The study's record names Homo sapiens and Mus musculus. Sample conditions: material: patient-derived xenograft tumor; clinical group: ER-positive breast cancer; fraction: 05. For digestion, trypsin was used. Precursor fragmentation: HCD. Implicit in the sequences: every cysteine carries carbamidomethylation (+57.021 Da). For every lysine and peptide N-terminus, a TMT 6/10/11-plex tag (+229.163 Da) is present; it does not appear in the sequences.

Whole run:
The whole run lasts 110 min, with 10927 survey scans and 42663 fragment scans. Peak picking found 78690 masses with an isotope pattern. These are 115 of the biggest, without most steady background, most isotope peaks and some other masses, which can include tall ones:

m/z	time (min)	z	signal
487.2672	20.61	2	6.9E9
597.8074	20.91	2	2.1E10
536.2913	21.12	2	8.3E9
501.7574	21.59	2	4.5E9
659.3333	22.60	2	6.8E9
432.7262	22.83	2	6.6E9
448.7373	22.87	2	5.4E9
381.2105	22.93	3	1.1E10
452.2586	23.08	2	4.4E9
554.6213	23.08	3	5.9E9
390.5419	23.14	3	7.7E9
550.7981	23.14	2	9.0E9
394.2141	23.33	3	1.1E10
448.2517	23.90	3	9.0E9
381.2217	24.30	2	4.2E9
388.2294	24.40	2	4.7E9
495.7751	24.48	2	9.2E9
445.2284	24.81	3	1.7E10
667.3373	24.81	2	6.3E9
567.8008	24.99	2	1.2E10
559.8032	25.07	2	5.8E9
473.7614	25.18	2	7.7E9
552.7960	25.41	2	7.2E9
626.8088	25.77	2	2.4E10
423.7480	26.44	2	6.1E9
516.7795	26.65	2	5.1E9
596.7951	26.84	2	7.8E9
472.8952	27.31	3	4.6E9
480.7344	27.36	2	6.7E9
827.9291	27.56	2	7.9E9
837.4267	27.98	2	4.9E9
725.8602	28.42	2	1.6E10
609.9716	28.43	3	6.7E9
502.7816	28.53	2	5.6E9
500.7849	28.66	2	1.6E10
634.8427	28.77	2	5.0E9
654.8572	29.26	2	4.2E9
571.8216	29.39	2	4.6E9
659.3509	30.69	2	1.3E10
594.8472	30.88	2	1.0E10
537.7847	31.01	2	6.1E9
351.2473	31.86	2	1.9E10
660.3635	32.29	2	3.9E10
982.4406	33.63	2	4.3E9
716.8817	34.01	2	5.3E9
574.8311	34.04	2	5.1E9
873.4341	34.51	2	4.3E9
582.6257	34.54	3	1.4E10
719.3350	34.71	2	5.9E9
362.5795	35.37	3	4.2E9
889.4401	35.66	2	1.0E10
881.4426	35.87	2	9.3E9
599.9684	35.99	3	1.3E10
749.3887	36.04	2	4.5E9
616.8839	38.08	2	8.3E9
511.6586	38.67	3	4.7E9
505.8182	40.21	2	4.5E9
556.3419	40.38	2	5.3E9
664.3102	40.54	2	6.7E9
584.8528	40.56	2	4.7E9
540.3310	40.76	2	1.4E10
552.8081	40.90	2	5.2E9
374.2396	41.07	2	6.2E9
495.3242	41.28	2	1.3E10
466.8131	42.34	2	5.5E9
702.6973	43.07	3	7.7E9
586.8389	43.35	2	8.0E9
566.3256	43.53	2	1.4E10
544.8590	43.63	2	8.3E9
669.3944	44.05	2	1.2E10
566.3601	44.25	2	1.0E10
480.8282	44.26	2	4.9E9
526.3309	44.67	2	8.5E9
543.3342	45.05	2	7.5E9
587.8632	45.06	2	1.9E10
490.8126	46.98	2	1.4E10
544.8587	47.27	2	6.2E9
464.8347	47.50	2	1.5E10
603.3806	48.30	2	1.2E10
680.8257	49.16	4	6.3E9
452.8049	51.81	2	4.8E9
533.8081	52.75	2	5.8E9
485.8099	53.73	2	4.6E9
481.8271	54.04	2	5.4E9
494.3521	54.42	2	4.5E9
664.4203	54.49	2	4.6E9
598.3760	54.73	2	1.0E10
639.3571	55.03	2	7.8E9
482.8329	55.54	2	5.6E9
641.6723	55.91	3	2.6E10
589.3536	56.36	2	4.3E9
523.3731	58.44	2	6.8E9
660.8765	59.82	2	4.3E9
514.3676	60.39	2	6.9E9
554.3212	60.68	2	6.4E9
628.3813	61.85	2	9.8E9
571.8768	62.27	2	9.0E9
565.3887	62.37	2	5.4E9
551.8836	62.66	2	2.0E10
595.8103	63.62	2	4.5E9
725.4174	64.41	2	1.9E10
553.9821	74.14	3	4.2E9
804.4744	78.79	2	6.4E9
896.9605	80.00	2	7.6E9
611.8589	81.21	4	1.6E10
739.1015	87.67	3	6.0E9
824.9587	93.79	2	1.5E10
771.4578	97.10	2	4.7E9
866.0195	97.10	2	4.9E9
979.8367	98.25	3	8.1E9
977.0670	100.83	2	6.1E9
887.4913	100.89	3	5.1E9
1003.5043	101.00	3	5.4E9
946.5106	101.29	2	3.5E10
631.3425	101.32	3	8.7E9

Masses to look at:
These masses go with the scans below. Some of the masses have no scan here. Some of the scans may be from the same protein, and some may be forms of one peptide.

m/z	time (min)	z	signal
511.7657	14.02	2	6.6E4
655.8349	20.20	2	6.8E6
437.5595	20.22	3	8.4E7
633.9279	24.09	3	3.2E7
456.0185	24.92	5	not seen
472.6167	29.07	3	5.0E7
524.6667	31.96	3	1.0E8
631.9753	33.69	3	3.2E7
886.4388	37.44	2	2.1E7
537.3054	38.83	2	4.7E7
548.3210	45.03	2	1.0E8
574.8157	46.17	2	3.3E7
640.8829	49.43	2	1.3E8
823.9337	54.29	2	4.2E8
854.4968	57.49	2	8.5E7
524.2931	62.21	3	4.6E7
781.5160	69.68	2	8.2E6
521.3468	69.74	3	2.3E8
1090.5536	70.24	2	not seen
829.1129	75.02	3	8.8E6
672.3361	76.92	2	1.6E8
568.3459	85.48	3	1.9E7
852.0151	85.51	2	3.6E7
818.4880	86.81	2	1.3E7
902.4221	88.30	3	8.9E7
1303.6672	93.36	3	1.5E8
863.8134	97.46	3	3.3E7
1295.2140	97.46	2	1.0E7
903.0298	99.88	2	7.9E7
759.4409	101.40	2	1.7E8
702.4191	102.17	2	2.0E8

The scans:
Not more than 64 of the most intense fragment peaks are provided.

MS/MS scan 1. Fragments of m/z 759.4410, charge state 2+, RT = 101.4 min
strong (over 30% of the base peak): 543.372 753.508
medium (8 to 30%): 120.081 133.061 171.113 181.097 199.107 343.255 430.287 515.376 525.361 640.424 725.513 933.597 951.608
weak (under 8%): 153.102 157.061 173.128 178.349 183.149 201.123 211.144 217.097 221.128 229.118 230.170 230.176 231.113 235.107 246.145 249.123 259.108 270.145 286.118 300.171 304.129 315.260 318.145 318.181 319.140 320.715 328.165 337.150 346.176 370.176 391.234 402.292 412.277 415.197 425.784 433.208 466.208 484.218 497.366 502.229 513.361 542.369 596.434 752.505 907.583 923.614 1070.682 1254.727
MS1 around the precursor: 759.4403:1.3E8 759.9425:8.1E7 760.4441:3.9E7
Possible peptides: {"ISLPLPTFSSLN": "very strong"}
Source protein: Vimentin (Vim, P20152, Mus musculus)
Identified fragments:
  120.081 immonium F
  133.061 y1
  171.113 PT-CO internal
  173.128 SL-CO internal
  181.097 PT-H2O internal
  183.149 LP-CO internal
  199.107 PT internal
  201.123 SL internal
  211.144 LP internal
  217.097 FS-H2O internal
  221.128 TF-CO internal
  229.118 y2-NH3
  230.170 intact tag
  231.113 TF-H2O internal
  235.107 FS internal
  246.145 y2
  249.123 TF internal
  315.260 a1
  328.165 PTF-H2O internal
  343.255 b1
  346.176 PTF internal
  402.292 a2
  412.277 b2-H2O
  430.287 b2
  433.208 PTFS internal
  515.376 a3
  525.361 b3-H2O
  543.372 b3
  640.424 b4
  725.513 a5
  753.508 b5
  923.614 a7
  933.597 b7-H2O
  951.608 b7
  1254.727 b10-H2O

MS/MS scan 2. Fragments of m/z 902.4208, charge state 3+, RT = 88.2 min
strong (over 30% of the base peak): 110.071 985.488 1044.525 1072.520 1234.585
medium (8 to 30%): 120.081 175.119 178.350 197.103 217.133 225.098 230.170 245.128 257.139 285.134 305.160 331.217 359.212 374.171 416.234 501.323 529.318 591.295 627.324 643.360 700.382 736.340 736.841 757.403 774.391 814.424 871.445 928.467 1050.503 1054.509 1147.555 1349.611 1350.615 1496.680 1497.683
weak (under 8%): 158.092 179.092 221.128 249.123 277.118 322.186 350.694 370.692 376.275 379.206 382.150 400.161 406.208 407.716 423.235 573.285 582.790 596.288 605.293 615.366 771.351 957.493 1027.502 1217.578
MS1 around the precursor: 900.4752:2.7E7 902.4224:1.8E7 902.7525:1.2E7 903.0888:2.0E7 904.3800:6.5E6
Possible peptides: {"EGLNGGGGGGSHFDSPFEFGFTFR": "very strong"}
Source protein: DnaJ homolog subfamily B member 6 (DNAJB6, O75190)
Identified fragments:
  110.071 immonium H
  120.081 immonium F
  158.092 y1-NH3
  175.119 y1
  197.103 SH-CO internal
  217.133 PF-CO internal
  221.128 FT-CO internal
  225.098 SH internal
  230.170 intact tag
  245.128 PF internal
  249.123 FT internal
  257.139 HF-CO internal
  277.118 FE internal
  285.134 HF internal
  305.160 y2-NH3
  322.186 y2
  331.217 a1
  359.212 b1
  374.171 PFE internal
  400.161 HFD internal
  406.208 y3-NH3
  416.234 b2
  423.235 y3
  501.323 a3
  529.318 b3
  596.288 b12-H2O++
  605.293 b12++
  615.366 a4
  627.324 y5
  643.360 b4
  700.382 b5
  736.340 b14++
  736.841 b14++ 13C
  757.403 b6
  774.391 y6
  814.424 b7
  871.445 b8
  928.467 b9
  957.493 a10
  985.488 b10
  1044.525 a11
  1050.503 y8
  1054.509 b11-H2O
  1072.520 b11
  1147.555 y9
  1234.585 y10
  1349.611 y11
  1350.615 y11 13C
  1496.680 y12
  1497.683 y12 13C

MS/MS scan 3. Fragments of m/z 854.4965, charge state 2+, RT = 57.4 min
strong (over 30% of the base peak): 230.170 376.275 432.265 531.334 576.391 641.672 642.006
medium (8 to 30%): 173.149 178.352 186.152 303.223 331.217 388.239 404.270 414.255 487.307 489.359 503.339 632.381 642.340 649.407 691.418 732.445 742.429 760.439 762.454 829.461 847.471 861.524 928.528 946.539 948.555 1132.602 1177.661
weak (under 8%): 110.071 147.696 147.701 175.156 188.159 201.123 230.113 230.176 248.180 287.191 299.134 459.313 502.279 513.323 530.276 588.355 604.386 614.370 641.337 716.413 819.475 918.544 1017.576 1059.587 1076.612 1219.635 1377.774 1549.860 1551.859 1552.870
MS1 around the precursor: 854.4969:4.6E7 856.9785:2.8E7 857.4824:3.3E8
Possible peptides: {"TTVTQSVADSLK": "very strong"}
Source protein: UMP-CMP kinase 2, mitochondrial (CMPK2, Q5EBM0)
Identified fragments:
  201.123 TV internal
  230.113 TQ internal
  230.170 intact tag
  303.223 a1
  331.217 b1
  376.275 y1
  404.270 a2
  414.255 b2-H2O
  432.265 b2
  489.359 y2
  503.339 a3
  513.323 b3-H2O
  531.334 b3
  576.391 y3
  604.386 a4
  614.370 b4-H2O
  632.381 b4
  691.418 y4
  732.445 a5
  742.429 b5-H2O
  760.439 b5
  762.454 y5
  819.475 a6
  829.461 b6-H2O
  847.471 b6
  861.524 y6
  918.544 a7
  928.528 b7-H2O
  946.539 b7
  948.555 y7
  1017.576 b8
  1059.587 y8-NH3
  1076.612 y8
  1132.602 b9
  1177.661 y9
  1219.635 b10
  1377.774 y11

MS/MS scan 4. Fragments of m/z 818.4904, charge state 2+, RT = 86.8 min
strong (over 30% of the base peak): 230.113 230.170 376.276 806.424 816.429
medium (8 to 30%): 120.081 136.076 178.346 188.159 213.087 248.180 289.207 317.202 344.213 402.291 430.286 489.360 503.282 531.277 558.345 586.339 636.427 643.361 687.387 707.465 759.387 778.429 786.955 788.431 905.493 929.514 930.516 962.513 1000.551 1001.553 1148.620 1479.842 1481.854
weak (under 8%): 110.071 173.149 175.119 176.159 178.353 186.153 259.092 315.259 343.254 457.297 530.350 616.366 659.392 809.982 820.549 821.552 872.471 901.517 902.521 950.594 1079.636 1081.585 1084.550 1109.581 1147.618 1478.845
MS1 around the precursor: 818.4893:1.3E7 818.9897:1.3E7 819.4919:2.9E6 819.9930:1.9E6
Possible peptides: {"SLQEEIAFLK": "very strong"}
Source protein: Vimentin (Vim, P20152, Mus musculus)
Identified fragments:
  120.081 immonium F
  230.170 intact tag
  289.207 a1
  317.202 b1
  376.276 y1
  402.291 a2
  430.286 b2
  489.360 y2
  530.350 a3
  558.345 b3
  636.427 y3
  659.392 a4
  687.387 b4
  707.465 y4
  788.431 a5
  809.982 p-NH3++
  816.429 b5
  820.549 y5
  901.517 a6
  902.521 a6 13C
  929.514 b6
  1000.551 b7
  1147.618 b8

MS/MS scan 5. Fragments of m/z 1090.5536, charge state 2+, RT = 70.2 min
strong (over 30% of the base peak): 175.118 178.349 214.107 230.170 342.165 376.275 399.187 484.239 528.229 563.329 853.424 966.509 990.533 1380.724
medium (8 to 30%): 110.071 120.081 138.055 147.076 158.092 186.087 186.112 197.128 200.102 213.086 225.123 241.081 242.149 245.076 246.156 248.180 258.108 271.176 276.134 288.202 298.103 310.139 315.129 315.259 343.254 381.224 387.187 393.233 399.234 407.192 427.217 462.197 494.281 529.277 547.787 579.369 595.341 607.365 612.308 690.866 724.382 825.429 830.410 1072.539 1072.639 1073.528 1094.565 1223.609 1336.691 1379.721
Possible peptides: {"LHDEEIQELQAQIQEQ": "very strong"}
Source protein: Vimentin (Vim, P20152, Mus musculus)
Identified fragments:
  110.071 immonium H
  147.076 y1
  230.170 intact tag
  258.108 y2-H2O
  315.259 a1
  343.254 b1
  595.341 b3
  612.308 b8++
  724.382 b4
  825.429 a5
  853.424 b5
  966.509 b6
  1094.565 b7
  1223.609 b8
  1336.691 b9

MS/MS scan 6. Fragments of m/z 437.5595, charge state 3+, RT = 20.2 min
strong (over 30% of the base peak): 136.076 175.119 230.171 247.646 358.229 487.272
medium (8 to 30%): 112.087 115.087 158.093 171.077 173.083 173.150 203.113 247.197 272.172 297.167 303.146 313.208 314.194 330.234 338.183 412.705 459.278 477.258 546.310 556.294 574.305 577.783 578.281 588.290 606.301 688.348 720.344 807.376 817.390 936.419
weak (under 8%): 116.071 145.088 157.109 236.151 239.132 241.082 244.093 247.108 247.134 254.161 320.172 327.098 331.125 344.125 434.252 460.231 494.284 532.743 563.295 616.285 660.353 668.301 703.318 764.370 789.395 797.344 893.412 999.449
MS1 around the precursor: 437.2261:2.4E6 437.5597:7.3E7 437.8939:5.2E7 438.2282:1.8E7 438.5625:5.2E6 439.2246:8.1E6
Possible peptides: {"QESNEYRR": "very strong"}
Source protein: Vimentin (Vim, P20152, Mus musculus)
Identified fragments:
  112.087 immonium R-NH3
  136.076 immonium Y
  157.109 y1-H2O
  158.093 y1-NH3
  175.119 y1
  230.171 intact tag
  239.132 y3-NH3++
  244.093 NE internal
  247.646 y3++
  313.208 y2-H2O
  314.194 y2-NH3
  320.172 YR internal
  330.234 a1
  331.125 ESN internal
  358.229 b1
  412.705 y6++
  459.278 a2
  477.258 y3-NH3
  487.272 b2
  494.284 y3
  546.310 a3
  556.294 b3-H2O
  574.305 b3
  606.301 y4-NH3
  660.353 a4
  688.348 b4
  720.344 y5-NH3
  789.395 a5
  807.376 y6-NH3
  817.390 b5
  936.419 y7-NH3

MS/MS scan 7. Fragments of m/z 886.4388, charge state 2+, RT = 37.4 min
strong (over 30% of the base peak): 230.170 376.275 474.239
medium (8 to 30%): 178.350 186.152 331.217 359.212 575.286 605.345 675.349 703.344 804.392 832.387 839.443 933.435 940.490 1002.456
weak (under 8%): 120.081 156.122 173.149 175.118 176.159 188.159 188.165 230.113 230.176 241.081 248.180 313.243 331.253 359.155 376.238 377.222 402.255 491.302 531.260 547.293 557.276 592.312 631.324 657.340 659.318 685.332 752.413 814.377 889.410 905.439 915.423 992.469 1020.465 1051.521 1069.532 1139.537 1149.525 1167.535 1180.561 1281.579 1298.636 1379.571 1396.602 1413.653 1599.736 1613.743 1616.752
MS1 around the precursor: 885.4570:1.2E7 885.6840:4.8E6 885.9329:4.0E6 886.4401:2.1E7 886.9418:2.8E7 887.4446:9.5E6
Possible peptides: {"EDTQETSFNDK": "very strong"}
Source protein: Neutrophilic granule protein (Ngp, O08692, Mus musculus)
Identified fragments:
  120.081 immonium F
  230.113 TQ internal
  230.170 intact tag
  331.217 a1
  359.155 TQE internal
  359.212 b1
  376.275 y1
  474.239 b2
  491.302 y2
  547.293 a3
  557.276 b3-H2O
  575.286 b3
  605.345 y3
  675.349 a4
  685.332 b4-H2O
  703.344 b4
  752.413 y4
  804.392 a5
  814.377 b5-H2O
  832.387 b5
  839.443 y5
  905.439 a6
  915.423 b6-H2O
  933.435 b6
  940.490 y6
  992.469 a7
  1002.456 b7-H2O
  1020.465 b7
  1051.521 y7-H2O
  1069.532 y7
  1139.537 a8
  1149.525 b8-H2O
  1167.535 b8
  1180.561 y8-NH3
  1281.579 b9
  1298.636 y9
  1379.571 b10-NH3
  1396.602 b10

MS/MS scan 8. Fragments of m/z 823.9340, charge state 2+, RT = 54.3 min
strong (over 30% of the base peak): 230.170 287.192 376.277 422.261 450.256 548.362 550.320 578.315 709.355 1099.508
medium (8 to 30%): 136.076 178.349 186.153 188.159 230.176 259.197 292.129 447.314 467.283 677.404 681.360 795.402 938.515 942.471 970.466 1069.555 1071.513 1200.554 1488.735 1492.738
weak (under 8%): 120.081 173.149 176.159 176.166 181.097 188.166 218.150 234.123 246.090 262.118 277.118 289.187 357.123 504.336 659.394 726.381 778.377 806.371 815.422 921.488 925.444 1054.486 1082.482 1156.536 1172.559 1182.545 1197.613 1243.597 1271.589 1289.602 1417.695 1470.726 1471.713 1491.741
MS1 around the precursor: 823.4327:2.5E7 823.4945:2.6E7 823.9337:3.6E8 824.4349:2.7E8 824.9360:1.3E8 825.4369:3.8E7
Possible peptides: {"GYQMNFETAK": "very strong"}
Source protein: Non-selective voltage-gated ion channel VDAC1 (VDAC1, P21796)
Identified fragments:
  120.081 immonium F
  136.076 immonium Y
  230.170 intact tag
  234.123 NF-CO internal
  246.090 MN internal
  259.197 a1
  262.118 NF internal
  277.118 FE internal
  287.192 b1
  292.129 YQ internal
  376.277 y1
  422.261 a2
  447.314 y2
  450.256 b2
  548.362 y3
  550.320 a3
  578.315 b3
  659.394 y4-H2O
  677.404 y4
  681.360 a4
  709.355 b4
  806.371 b5-NH3
  815.422 p-NH3++
  921.488 y6-NH3
  938.515 y6
  942.471 a6
  970.466 b6
  1069.555 y7
  1071.513 a7
  1082.482 b7-NH3
  1099.508 b7
  1172.559 a8
  1182.545 b8-H2O
  1197.613 y8
  1200.554 b8
  1243.597 a9
  1271.589 b9

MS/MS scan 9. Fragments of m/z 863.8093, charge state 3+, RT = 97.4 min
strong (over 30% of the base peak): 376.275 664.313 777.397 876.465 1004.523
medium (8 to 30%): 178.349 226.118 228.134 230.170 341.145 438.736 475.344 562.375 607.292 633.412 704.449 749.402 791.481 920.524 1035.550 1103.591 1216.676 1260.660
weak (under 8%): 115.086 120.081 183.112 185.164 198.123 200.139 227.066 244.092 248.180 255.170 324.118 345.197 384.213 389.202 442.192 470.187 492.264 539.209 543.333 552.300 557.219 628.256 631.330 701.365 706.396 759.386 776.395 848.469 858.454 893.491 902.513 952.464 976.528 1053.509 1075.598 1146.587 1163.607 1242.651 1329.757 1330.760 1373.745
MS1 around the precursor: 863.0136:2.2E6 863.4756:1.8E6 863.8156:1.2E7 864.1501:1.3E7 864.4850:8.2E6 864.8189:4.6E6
Possible peptides: {"DFDGLVQVIIPQDESAASVK": "very strong"}
Source protein: Aspartate--tRNA ligase, mitochondrial (DARS2, Q6PI48)
Identified fragments:
  120.081 immonium F
  198.123 PQ-CO internal
  200.139 VQ-CO internal
  226.118 PQ internal
  228.134 VQ internal
  230.170 intact tag
  244.092 QD internal
  341.145 PQD internal
  345.197 b1
  376.275 y1
  470.187 PQDE internal
  475.344 y2
  492.264 b2
  557.219 PQDES internal
  562.375 y3
  607.292 b3
  628.256 PQDESA internal
  633.412 y4
  664.313 b4
  704.449 y5
  749.402 a5
  759.386 b5-H2O
  777.397 b5
  791.481 y6
  848.469 y14-H2O++
  858.454 b6-H2O
  876.465 b6
  902.513 y7-H2O
  920.524 y7
  976.528 a7
  1004.523 b7
  1035.550 y8
  1075.598 a8
  1103.591 b8
  1146.587 y9-NH3
  1163.607 y9
  1216.676 b9
  1242.651 y10-H2O
  1260.660 y10
  1329.757 b10
  1330.760 b10 13C
  1373.745 y11

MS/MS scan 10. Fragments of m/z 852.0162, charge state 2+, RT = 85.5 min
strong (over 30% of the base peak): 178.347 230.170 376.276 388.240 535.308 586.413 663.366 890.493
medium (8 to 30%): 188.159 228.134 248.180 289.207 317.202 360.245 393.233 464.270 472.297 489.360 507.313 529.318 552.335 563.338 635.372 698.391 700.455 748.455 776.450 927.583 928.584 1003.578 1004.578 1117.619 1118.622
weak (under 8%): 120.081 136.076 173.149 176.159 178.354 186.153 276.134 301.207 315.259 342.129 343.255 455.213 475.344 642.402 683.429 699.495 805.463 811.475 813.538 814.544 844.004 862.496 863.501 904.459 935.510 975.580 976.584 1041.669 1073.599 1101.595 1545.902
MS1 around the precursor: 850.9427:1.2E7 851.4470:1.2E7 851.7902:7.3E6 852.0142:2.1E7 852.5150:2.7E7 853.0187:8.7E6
Possible peptides: {"SAFQINLNPLK": "very strong"}
Source protein: Synaptophysin-like protein 1 (Sypl1, O09117, Mus musculus)
Identified fragments:
  120.081 immonium F
  228.134 IN internal
  230.170 intact tag
  276.134 FQ internal
  289.207 a1
  317.202 b1
  360.245 a2
  376.276 y1
  388.240 b2
  489.360 y2
  507.313 a3
  535.308 b3
  586.413 y3
  635.372 a4
  663.366 b4
  683.429 y4-NH3
  700.455 y4
  748.455 a5
  776.450 b5
  813.538 y5
  814.544 y5 13C
  862.496 a6
  890.493 b6
  927.583 y6
  975.580 a7
  976.584 a7 13C
  1003.578 b7
  1117.619 b8
Likely also present: AIDIYEQVGTNAM[Oxidation]DSPLLK [z=3] - b3 529.318, b4 642.402, y4 699.495, b5 805.463

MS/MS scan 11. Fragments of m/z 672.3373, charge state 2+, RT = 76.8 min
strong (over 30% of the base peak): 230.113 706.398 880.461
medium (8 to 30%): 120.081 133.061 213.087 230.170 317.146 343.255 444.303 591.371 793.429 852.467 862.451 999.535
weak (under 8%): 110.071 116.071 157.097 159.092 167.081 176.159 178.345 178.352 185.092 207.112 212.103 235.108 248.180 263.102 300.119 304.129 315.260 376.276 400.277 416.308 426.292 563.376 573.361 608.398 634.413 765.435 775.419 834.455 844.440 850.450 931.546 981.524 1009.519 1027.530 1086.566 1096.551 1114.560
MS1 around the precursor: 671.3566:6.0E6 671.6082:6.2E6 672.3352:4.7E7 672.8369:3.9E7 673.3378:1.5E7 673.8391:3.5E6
Possible peptides: {"LTFDSSFSPN": "very strong"}
Source protein: Non-selective voltage-gated ion channel VDAC1 (VDAC1, P21796)
Identified fragments:
  120.081 immonium F
  133.061 y1
  157.097 SP-CO internal
  167.081 SP-H2O internal
  185.092 SP internal
  207.112 SF-CO internal
  212.103 y2-H2O
  213.087 y2-NH3
  230.113 y2
  230.170 intact tag
  235.108 SF internal
  263.102 FD internal
  300.119 y3-NH3
  315.260 a1
  317.146 y3
  343.255 b1
  416.308 a2
  426.292 b2-H2O
  444.303 b2
  563.376 a3
  573.361 b3-H2O
  591.371 b3
  706.398 b4
  765.435 a5
  775.419 b5-H2O
  793.429 b5
  852.467 a6
  862.451 b6-H2O
  880.461 b6
  999.535 a7
  1009.519 b7-H2O
  1027.530 b7
  1086.566 a8
  1096.551 b8-H2O
  1114.560 b8

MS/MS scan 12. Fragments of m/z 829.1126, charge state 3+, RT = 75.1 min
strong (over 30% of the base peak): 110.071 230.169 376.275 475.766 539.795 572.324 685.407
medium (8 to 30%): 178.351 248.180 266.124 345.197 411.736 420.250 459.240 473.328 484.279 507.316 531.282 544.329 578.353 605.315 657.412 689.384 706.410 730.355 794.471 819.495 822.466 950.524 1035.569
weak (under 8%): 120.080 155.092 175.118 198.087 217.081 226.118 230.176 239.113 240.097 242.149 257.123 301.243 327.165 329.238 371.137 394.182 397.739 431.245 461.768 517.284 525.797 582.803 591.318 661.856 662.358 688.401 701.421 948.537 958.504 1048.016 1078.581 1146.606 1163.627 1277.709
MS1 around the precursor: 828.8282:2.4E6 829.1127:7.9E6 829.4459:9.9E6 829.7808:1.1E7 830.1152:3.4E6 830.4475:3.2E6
Possible peptides: {"DNLLHQQMLQSEIQAMK": "very strong"}
Source protein: Protein-tyrosine kinase 6 (PTK6, Q13882)
Identified fragments:
  110.071 immonium H
  217.081 SE internal
  230.169 intact tag
  242.149 LQ internal
  257.123 QQ internal
  266.124 HQ internal
  345.197 b1
  376.275 y1
  394.182 HQQ internal
  411.736 b5++
  431.245 a2
  459.240 b2
  475.766 b6++
  507.316 y2
  531.282 b7-NH3++
  539.795 b7++
  544.329 a3
  572.324 b3
  578.353 y3
  605.315 b8++
  657.412 a4
  661.856 b9++
  662.358 b9++ 13C
  685.407 b4
  688.401 y4-H2O
  689.384 y4-NH3
  706.410 y4
  794.471 a5
  819.495 y5
  822.466 b5
  948.537 y6
  950.524 b6
  1035.569 y7
  1078.581 b7
  1146.606 y8-NH3
  1163.627 y8

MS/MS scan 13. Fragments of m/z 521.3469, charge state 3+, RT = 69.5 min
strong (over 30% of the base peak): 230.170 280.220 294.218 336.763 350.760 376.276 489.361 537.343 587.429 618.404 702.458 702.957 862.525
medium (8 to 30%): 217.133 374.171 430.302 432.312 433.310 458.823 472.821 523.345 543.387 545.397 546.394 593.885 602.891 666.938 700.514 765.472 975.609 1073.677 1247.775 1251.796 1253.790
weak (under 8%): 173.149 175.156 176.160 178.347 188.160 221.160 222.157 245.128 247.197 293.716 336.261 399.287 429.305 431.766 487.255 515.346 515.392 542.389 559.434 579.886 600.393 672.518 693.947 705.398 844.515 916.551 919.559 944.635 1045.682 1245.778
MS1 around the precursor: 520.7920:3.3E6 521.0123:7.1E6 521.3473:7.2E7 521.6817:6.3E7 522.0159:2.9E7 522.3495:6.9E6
Possible peptides: {"KLPFEIK": "very strong"}
Source protein: Aspartate--tRNA ligase, mitochondrial (DARS2, Q6PI48)
Identified fragments:
  217.133 PF-CO internal
  230.170 intact tag
  245.128 PF internal
  294.218 b1++
  350.760 b2++
  374.171 PFE internal
  376.276 y1
  399.287 b3++
  431.766 y5++
  472.821 b4++
  487.255 LPFE internal
  489.361 y2
  515.346 p-H2O+++
  537.343 b5++
  559.434 a1
  587.429 b1
  593.885 b6++
  600.393 y3-H2O
  618.404 y3
  672.518 a2
  700.514 b2
  765.472 y4
  844.515 y5-H2O
  862.525 y5
  944.635 b4
  975.609 y6
  1045.682 a5
  1073.677 b5

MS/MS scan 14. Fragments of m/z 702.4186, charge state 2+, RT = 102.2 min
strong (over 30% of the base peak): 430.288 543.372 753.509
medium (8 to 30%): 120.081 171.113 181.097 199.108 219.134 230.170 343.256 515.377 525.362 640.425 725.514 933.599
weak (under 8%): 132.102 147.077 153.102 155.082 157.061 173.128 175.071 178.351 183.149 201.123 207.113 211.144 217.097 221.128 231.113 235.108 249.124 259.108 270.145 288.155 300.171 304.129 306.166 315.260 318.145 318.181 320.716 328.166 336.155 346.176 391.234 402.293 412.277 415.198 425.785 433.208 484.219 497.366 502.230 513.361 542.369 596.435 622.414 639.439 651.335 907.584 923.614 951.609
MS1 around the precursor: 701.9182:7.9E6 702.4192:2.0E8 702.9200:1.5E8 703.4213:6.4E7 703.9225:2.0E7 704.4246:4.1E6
Compared with scan 1, this peptide measures about 114.04 Da lighter. Shared peaks include scan 1's b1, b2, b3, b4, b5 and b7. Moved by the same mass: that scan's y2 to 132.102 (y1 here).
Possible peptides: {"ISLPLPTFSSL": "very strong"}
Source protein: Vimentin (Vim, P20152, Mus musculus)
Identified fragments:
  120.081 immonium F
  132.102 y1
  147.077 SS-CO internal
  157.061 SS-H2O internal
  171.113 PT-CO internal
  175.071 SS internal
  181.097 PT-H2O internal
  183.149 LP-CO internal
  199.108 PT internal
  201.123 y2-H2O
  207.113 FS-CO internal
  211.144 LP internal
  217.097 FS-H2O internal
  219.134 y2
  221.128 TF-CO internal
  230.170 intact tag
  231.113 TF-H2O internal
  235.108 FS internal
  249.124 TF internal
  288.155 y3-H2O
  306.166 y3
  315.260 a1
  318.145 TFS-H2O internal
  328.166 PTF-H2O internal
  336.155 TFS internal
  343.256 b1
  346.176 PTF internal
  402.293 a2
  412.277 b2-H2O
  430.288 b2
  433.208 PTFS internal
  515.377 a3
  525.362 b3-H2O
  543.372 b3
  622.414 b4-H2O
  640.425 b4
  651.335 y6
  725.514 a5
  753.509 b5
  923.614 a7
  933.599 b7-H2O
  951.609 b7

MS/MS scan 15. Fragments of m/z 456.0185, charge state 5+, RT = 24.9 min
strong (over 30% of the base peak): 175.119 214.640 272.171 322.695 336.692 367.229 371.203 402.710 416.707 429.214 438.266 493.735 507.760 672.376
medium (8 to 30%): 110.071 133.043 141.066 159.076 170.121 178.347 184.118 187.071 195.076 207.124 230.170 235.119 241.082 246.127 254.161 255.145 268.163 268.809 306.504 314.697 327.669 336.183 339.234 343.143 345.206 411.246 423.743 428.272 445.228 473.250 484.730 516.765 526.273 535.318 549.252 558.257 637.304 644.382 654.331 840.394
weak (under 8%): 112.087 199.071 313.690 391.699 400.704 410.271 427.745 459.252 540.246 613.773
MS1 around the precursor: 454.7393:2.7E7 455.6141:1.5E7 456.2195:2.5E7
Possible peptides: {"HAPHCLSEEEGEQDRPR": "very strong"}
Source protein: DnaJ homolog subfamily B member 6 (DNAJB6, O75190)
Identified fragments:
  110.071 immonium H
  112.087 immonium R-NH3
  133.043 immonium C(cam)
  159.076 EG-CO internal
  175.119 y1
  184.118 b1++
  187.071 EG internal
  207.124 PH-CO internal
  214.640 y3++
  230.170 intact tag
  235.119 PH internal
  254.161 y2-H2O
  255.145 y2-NH3
  268.163 b3++
  272.171 y2
  327.669 y5-NH3++
  336.183 y5++
  336.692 b4++
  339.234 a1
  367.229 b1
  391.699 y6-H2O++
  400.704 y6++
  410.271 a2
  411.246 y3-NH3
  416.707 b5++
  428.272 y3
  429.214 y7++
  438.266 b2
  473.250 b6++
  484.730 y8-H2O++
  493.735 y8++
  507.760 b7-H2O++
  516.765 b7++
  526.273 y4-NH3
  535.318 b3
  549.252 y9-H2O++
  558.257 y9++
  613.773 y10-H2O++
  644.382 a4
  654.331 y5-NH3
  672.376 b4
  840.394 y7-NH3

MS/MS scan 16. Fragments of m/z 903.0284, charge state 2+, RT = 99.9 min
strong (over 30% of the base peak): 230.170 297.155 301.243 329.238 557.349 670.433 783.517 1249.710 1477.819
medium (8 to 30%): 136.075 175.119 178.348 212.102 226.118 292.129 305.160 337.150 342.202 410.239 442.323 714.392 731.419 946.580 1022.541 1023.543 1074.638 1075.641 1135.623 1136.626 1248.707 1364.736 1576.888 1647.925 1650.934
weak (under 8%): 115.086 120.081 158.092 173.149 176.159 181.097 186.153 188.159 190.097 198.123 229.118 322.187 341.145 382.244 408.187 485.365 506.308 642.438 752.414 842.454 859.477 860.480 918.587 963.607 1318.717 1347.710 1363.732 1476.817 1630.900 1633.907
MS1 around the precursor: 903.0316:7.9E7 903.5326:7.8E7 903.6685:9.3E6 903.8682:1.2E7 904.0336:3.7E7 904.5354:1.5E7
Possible peptides: {"VLDIIYQPQAIFR": "very strong"}
Source protein: Notchless protein homolog 1 (NLE1, Q9NVX2)
Identified fragments:
  120.081 immonium F
  136.075 immonium Y
  158.092 y1-NH3
  175.119 y1
  198.123 QP-CO internal
  226.118 QP internal
  229.118 LD internal
  230.170 intact tag
  292.129 YQ internal
  297.155 PQA internal
  301.243 a1
  305.160 y2-NH3
  322.187 y2
  329.238 b1
  342.202 LDI internal
  410.239 PQAI internal
  442.323 b2
  506.308 y4
  557.349 b3
  642.438 a4
  670.433 b4
  714.392 y6-NH3
  731.419 y6
  783.517 b5
  842.454 y7-NH3
  859.477 y7
  860.480 y7 13C
  918.587 a6
  946.580 b6
  1022.541 y8
  1074.638 b7
  1135.623 y9
  1248.707 y10
  1363.732 y11
  1476.817 y12

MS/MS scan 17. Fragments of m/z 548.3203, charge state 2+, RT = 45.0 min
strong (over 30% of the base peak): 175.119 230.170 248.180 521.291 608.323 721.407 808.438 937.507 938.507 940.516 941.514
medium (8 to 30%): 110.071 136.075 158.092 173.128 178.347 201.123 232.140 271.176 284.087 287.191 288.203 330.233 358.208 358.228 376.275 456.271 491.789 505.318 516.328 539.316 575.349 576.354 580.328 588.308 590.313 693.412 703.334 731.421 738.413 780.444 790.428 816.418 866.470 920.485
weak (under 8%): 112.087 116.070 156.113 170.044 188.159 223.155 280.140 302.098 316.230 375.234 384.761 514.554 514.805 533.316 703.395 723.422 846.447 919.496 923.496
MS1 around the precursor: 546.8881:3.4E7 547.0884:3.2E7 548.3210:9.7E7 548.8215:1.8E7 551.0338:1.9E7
Possible peptides: {"GAYSLSIR": "very strong"}
Source protein: Tyrosine-protein kinase Yes (YES1, P07947) (or a close relative)
Identified fragments:
  112.087 immonium R-NH3
  136.075 immonium Y
  158.092 y1-NH3
  173.128 SL-CO internal
  175.119 y1
  201.123 SL internal
  230.170 intact tag
  271.176 y2-NH3
  287.191 b1
  288.203 y2
  330.233 a2
  358.208 y3-NH3
  358.228 b2
  375.234 y3
  521.291 b3
  539.316 p-H2O++
  575.349 y5
  580.328 a4
  590.313 b4-H2O
  608.323 b4
  693.412 a5
  703.395 b5-H2O
  721.407 b5
  738.413 y6
  780.444 a6
  790.428 b6-H2O
  808.438 b6

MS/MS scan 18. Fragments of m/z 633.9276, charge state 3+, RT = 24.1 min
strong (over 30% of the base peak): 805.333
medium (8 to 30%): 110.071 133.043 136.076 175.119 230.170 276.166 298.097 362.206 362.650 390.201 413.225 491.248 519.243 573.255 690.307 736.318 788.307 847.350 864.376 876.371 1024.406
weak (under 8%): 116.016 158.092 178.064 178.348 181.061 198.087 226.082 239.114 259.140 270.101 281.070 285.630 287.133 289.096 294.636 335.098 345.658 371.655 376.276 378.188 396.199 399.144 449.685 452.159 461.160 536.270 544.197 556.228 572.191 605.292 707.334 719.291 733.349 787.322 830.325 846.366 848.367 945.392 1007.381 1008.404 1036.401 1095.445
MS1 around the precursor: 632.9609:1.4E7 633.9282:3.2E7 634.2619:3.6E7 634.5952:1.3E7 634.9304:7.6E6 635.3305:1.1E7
Possible peptides: {"CENGDACQYCHTR": "very strong"}
Source protein: RING finger protein unkempt homolog (UNK, Q9C0B0)
Identified fragments:
  110.071 immonium H
  133.043 immonium C(cam)
  136.076 immonium Y
  158.092 y1-NH3
  175.119 y1
  230.170 intact tag
  239.114 HT internal
  259.140 y2-NH3
  270.101 CH-CO internal
  276.166 y2
  287.133 y4++
  289.096 CQ internal
  298.097 CH internal
  362.206 a1
  390.201 b1
  396.199 y3-NH3
  399.144 CHT internal
  413.225 y3
  452.159 CQY internal
  461.160 YCH internal
  491.248 a2
  519.243 b2
  556.228 y4-NH3
  573.255 y4
  605.292 a3
  690.307 b4
  719.291 y5-NH3
  736.318 y5
  787.322 b5-H2O
  788.307 b5-NH3
  805.333 b5
  846.366 y6-H2O
  847.350 y6-NH3
  864.376 y6
  876.371 b6
  1007.381 y7-NH3
  1008.404 a7
  1024.406 y7
  1036.401 b7
  1095.445 y8

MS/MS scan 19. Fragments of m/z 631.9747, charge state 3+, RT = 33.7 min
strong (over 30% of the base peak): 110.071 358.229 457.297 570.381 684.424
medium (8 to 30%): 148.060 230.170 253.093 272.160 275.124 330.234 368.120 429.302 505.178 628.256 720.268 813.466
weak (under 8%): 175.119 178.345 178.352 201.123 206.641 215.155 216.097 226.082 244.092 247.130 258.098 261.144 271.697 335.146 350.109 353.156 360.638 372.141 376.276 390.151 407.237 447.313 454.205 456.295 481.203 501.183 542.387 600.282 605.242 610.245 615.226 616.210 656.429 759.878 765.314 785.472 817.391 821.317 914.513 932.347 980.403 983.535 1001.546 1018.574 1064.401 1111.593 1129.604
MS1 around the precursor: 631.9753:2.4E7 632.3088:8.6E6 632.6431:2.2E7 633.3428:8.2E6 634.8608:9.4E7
Possible peptides: {"QVINETSQHHDDLE": "very strong"}
Source protein: Vimentin (Vim, P20152, Mus musculus)
Identified fragments:
  110.071 immonium H
  148.060 y1
  216.097 SQ internal
  226.082 NE-H2O internal
  230.170 intact tag
  244.092 NE internal
  247.130 HH-CO internal
  253.093 HD internal
  261.144 y2
  275.124 HH internal
  330.234 a1
  335.146 SQH-H2O internal
  353.156 SQH internal
  358.229 b1
  368.120 HDD internal
  390.151 HHD internal
  429.302 a2
  454.205 TSQH internal
  457.297 b2
  481.203 HDDL internal
  505.178 HHDD internal
  542.387 a3
  570.381 b3
  610.245 y5-H2O
  628.256 y5
  656.429 a4
  684.424 b4
  759.878 b11++
  765.314 y6
  785.472 a5
  813.466 b5
  817.391 b12++
  914.513 b6
  980.403 y8
  983.535 b7-H2O
  1001.546 b7
  1111.593 b8-H2O
  1129.604 b8

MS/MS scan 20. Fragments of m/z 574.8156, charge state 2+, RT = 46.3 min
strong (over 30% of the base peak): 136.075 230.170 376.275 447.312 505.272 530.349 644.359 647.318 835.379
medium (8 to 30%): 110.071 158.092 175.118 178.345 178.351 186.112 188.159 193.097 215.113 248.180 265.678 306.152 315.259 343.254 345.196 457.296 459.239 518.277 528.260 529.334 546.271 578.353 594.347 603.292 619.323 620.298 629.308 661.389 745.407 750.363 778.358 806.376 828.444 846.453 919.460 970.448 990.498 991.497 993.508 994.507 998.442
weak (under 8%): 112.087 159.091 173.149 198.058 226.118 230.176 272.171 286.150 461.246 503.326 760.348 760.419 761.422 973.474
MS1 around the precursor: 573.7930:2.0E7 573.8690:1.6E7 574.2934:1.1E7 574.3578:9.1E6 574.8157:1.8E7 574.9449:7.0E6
Possible peptides: {"IWDTTAGR": "very strong"}
Source protein: Notchless protein homolog 1 (NLE1, Q9NVX2)
Identified fragments:
  112.087 immonium R-NH3
  158.092 y1-NH3
  159.091 immonium W
  175.118 y1
  215.113 y2-NH3
  230.170 intact tag
  286.150 y3-NH3
  315.259 a1
  343.254 b1
  505.272 y5
  529.334 b2
  620.298 y6
  644.359 b3
  745.407 b4
  806.376 y7
  828.444 b5-H2O
  846.453 b5

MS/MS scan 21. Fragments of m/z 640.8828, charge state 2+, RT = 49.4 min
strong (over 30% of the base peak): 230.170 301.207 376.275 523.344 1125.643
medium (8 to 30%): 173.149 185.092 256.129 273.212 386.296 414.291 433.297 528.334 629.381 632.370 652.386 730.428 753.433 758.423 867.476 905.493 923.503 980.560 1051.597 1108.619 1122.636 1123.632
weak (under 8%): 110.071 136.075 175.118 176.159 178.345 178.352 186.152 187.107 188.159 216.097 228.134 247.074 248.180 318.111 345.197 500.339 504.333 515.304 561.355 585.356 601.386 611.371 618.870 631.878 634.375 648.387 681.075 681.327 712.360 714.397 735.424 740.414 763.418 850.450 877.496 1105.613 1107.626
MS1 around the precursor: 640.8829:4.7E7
Possible peptides: {"AINTEFK": "very strong"}
Source protein: Vimentin (Vim, P20152, Mus musculus)
Identified fragments:
  216.097 NT internal
  228.134 IN internal
  230.170 intact tag
  273.212 a1
  301.207 b1
  376.275 y1
  386.296 a2
  414.291 b2
  500.339 a3
  523.344 y2
  528.334 b3
  601.386 a4
  611.371 b4-H2O
  629.381 b4
  631.878 p-H2O++
  632.370 p-NH3++
  634.375 y3-H2O
  652.386 y3
  730.428 a5
  735.424 y4-H2O
  740.414 b5-H2O
  753.433 y4
  758.423 b5
  850.450 y5-NH3
  867.476 y5
  877.496 a6
  905.493 b6
  980.560 y6

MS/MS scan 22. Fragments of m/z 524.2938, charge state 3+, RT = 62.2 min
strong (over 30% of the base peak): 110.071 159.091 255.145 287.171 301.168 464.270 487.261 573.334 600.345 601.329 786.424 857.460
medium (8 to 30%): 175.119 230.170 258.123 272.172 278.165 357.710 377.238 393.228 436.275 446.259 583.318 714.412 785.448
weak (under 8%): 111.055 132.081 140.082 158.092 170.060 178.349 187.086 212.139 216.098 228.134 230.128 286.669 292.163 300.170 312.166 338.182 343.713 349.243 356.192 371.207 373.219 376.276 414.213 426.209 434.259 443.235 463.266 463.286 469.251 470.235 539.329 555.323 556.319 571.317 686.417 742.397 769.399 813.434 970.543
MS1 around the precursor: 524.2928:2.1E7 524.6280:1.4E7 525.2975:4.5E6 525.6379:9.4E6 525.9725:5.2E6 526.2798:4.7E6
Possible peptides: {"FSHLAWINTPR": "very strong"}
Source protein: Thioredoxin-dependent peroxide reductase, mitochondrial (PRDX3, P30048)
Identified fragments:
  110.071 immonium H
  158.092 y1-NH3
  159.091 immonium W
  175.119 y1
  216.098 NT internal
  228.134 IN internal
  230.128 AW-CO internal
  230.170 intact tag
  255.145 y2-NH3
  258.123 AW internal
  272.172 y2
  292.163 b3-H2O++
  300.170 WI internal
  301.168 b3++
  338.182 SHL internal
  349.243 a1
  356.192 y3-NH3
  357.710 b4++
  371.207 LAW internal
  373.219 y3
  377.238 b1
  393.228 b5++
  414.213 WIN internal
  436.275 a2
  446.259 b2-H2O
  464.270 b2
  469.251 y4-H2O
  470.235 y4-NH3
  487.261 y4
  573.334 a3
  583.318 b3-H2O
  600.345 y5
  601.329 b3
  686.417 a4
  714.412 b4
  769.399 y6-NH3
  785.448 b5
  786.424 y6
  857.460 y7
  970.543 y8

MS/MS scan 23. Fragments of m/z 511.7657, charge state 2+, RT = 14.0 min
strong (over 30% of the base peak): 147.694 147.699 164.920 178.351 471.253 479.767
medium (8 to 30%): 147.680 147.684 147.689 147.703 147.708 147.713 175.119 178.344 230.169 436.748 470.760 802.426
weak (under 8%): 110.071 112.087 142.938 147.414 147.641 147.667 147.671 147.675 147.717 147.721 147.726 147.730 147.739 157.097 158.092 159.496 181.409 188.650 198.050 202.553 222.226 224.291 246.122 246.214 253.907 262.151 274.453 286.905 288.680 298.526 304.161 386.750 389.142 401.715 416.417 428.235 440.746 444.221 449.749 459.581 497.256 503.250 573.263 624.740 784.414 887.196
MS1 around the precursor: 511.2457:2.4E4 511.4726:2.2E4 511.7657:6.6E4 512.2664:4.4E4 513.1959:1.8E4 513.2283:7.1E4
Possible peptides: unidentified

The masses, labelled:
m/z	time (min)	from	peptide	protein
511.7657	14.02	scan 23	unknown	-
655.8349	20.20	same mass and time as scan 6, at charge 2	QESNEYRR	Vim
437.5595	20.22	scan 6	QESNEYRR	Vim
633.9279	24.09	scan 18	CENGDACQYCHTR	UNK
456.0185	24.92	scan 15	HAPHCLSEEEGEQDRPR	DNAJB6
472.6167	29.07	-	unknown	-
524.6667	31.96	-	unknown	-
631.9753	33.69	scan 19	QVINETSQHHDDLE	Vim
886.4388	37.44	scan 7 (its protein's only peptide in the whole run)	EDTQETSFNDK	Ngp (rests on one peptide)
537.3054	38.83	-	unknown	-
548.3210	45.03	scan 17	GAYSLSIR	YES1 (or a close relative)
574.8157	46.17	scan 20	IWDTTAGR	NLE1
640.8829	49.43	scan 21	AINTEFK	Vim
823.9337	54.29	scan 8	GYQMNFETAK	VDAC1
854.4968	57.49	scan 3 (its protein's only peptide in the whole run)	TTVTQSVADSLK	CMPK2 (rests on one peptide)
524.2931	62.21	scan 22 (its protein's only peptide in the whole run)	FSHLAWINTPR	PRDX3 (rests on one peptide)
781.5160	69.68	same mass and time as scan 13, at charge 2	KLPFEIK	DARS2
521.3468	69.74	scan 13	KLPFEIK	DARS2
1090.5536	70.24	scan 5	LHDEEIQELQAQIQEQ	Vim
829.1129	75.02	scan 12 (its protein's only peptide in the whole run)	DNLLHQQMLQSEIQAMK	PTK6 (rests on one peptide)
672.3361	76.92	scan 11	LTFDSSFSPN	VDAC1
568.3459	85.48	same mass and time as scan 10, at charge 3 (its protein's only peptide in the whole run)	SAFQINLNPLK	Sypl1 (rests on one peptide)
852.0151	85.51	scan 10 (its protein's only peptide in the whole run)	SAFQINLNPLK	Sypl1 (rests on one peptide)
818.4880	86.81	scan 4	SLQEEIAFLK	Vim
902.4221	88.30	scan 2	EGLNGGGGGGSHFDSPFEFGFTFR	DNAJB6
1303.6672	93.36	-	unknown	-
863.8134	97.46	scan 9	DFDGLVQVIIPQDESAASVK	DARS2
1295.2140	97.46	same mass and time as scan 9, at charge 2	DFDGLVQVIIPQDESAASVK	DARS2
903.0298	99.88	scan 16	VLDIIYQPQAIFR	NLE1
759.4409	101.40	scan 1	ISLPLPTFSSLN	Vim
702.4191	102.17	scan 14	ISLPLPTFSSL	Vim

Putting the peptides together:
- Scans 1, 4, 5, 6, 14, 19 and 21: 7 peptides of Vimentin (Vim, P20152, Mus musculus). These scans cover residues 91-97, 226-235, 237-252, 314-321, 411-422 and 453-466 of its 466 residues.
- Scans 2 and 15: 2 peptides of DnaJ homolog subfamily B member 6 (DNAJB6, O75190). These scans cover residues 71-94 and 271-287 of its 326 residues.
- Scans 8 and 11: 2 peptides of Non-selective voltage-gated ion channel VDAC1 (VDAC1, P21796). These scans cover residues 97-106 and 152-161 of its 283 residues.
- Scans 9 and 13: 2 peptides of Aspartate--tRNA ligase, mitochondrial (DARS2, Q6PI48). These scans cover residues 85-104 and 154-160 of its 645 residues.
- Scans 16 and 20: 2 peptides of Notchless protein homolog 1 (NLE1, Q9NVX2). These scans cover residues 87-99 and 230-237 of its 485 residues.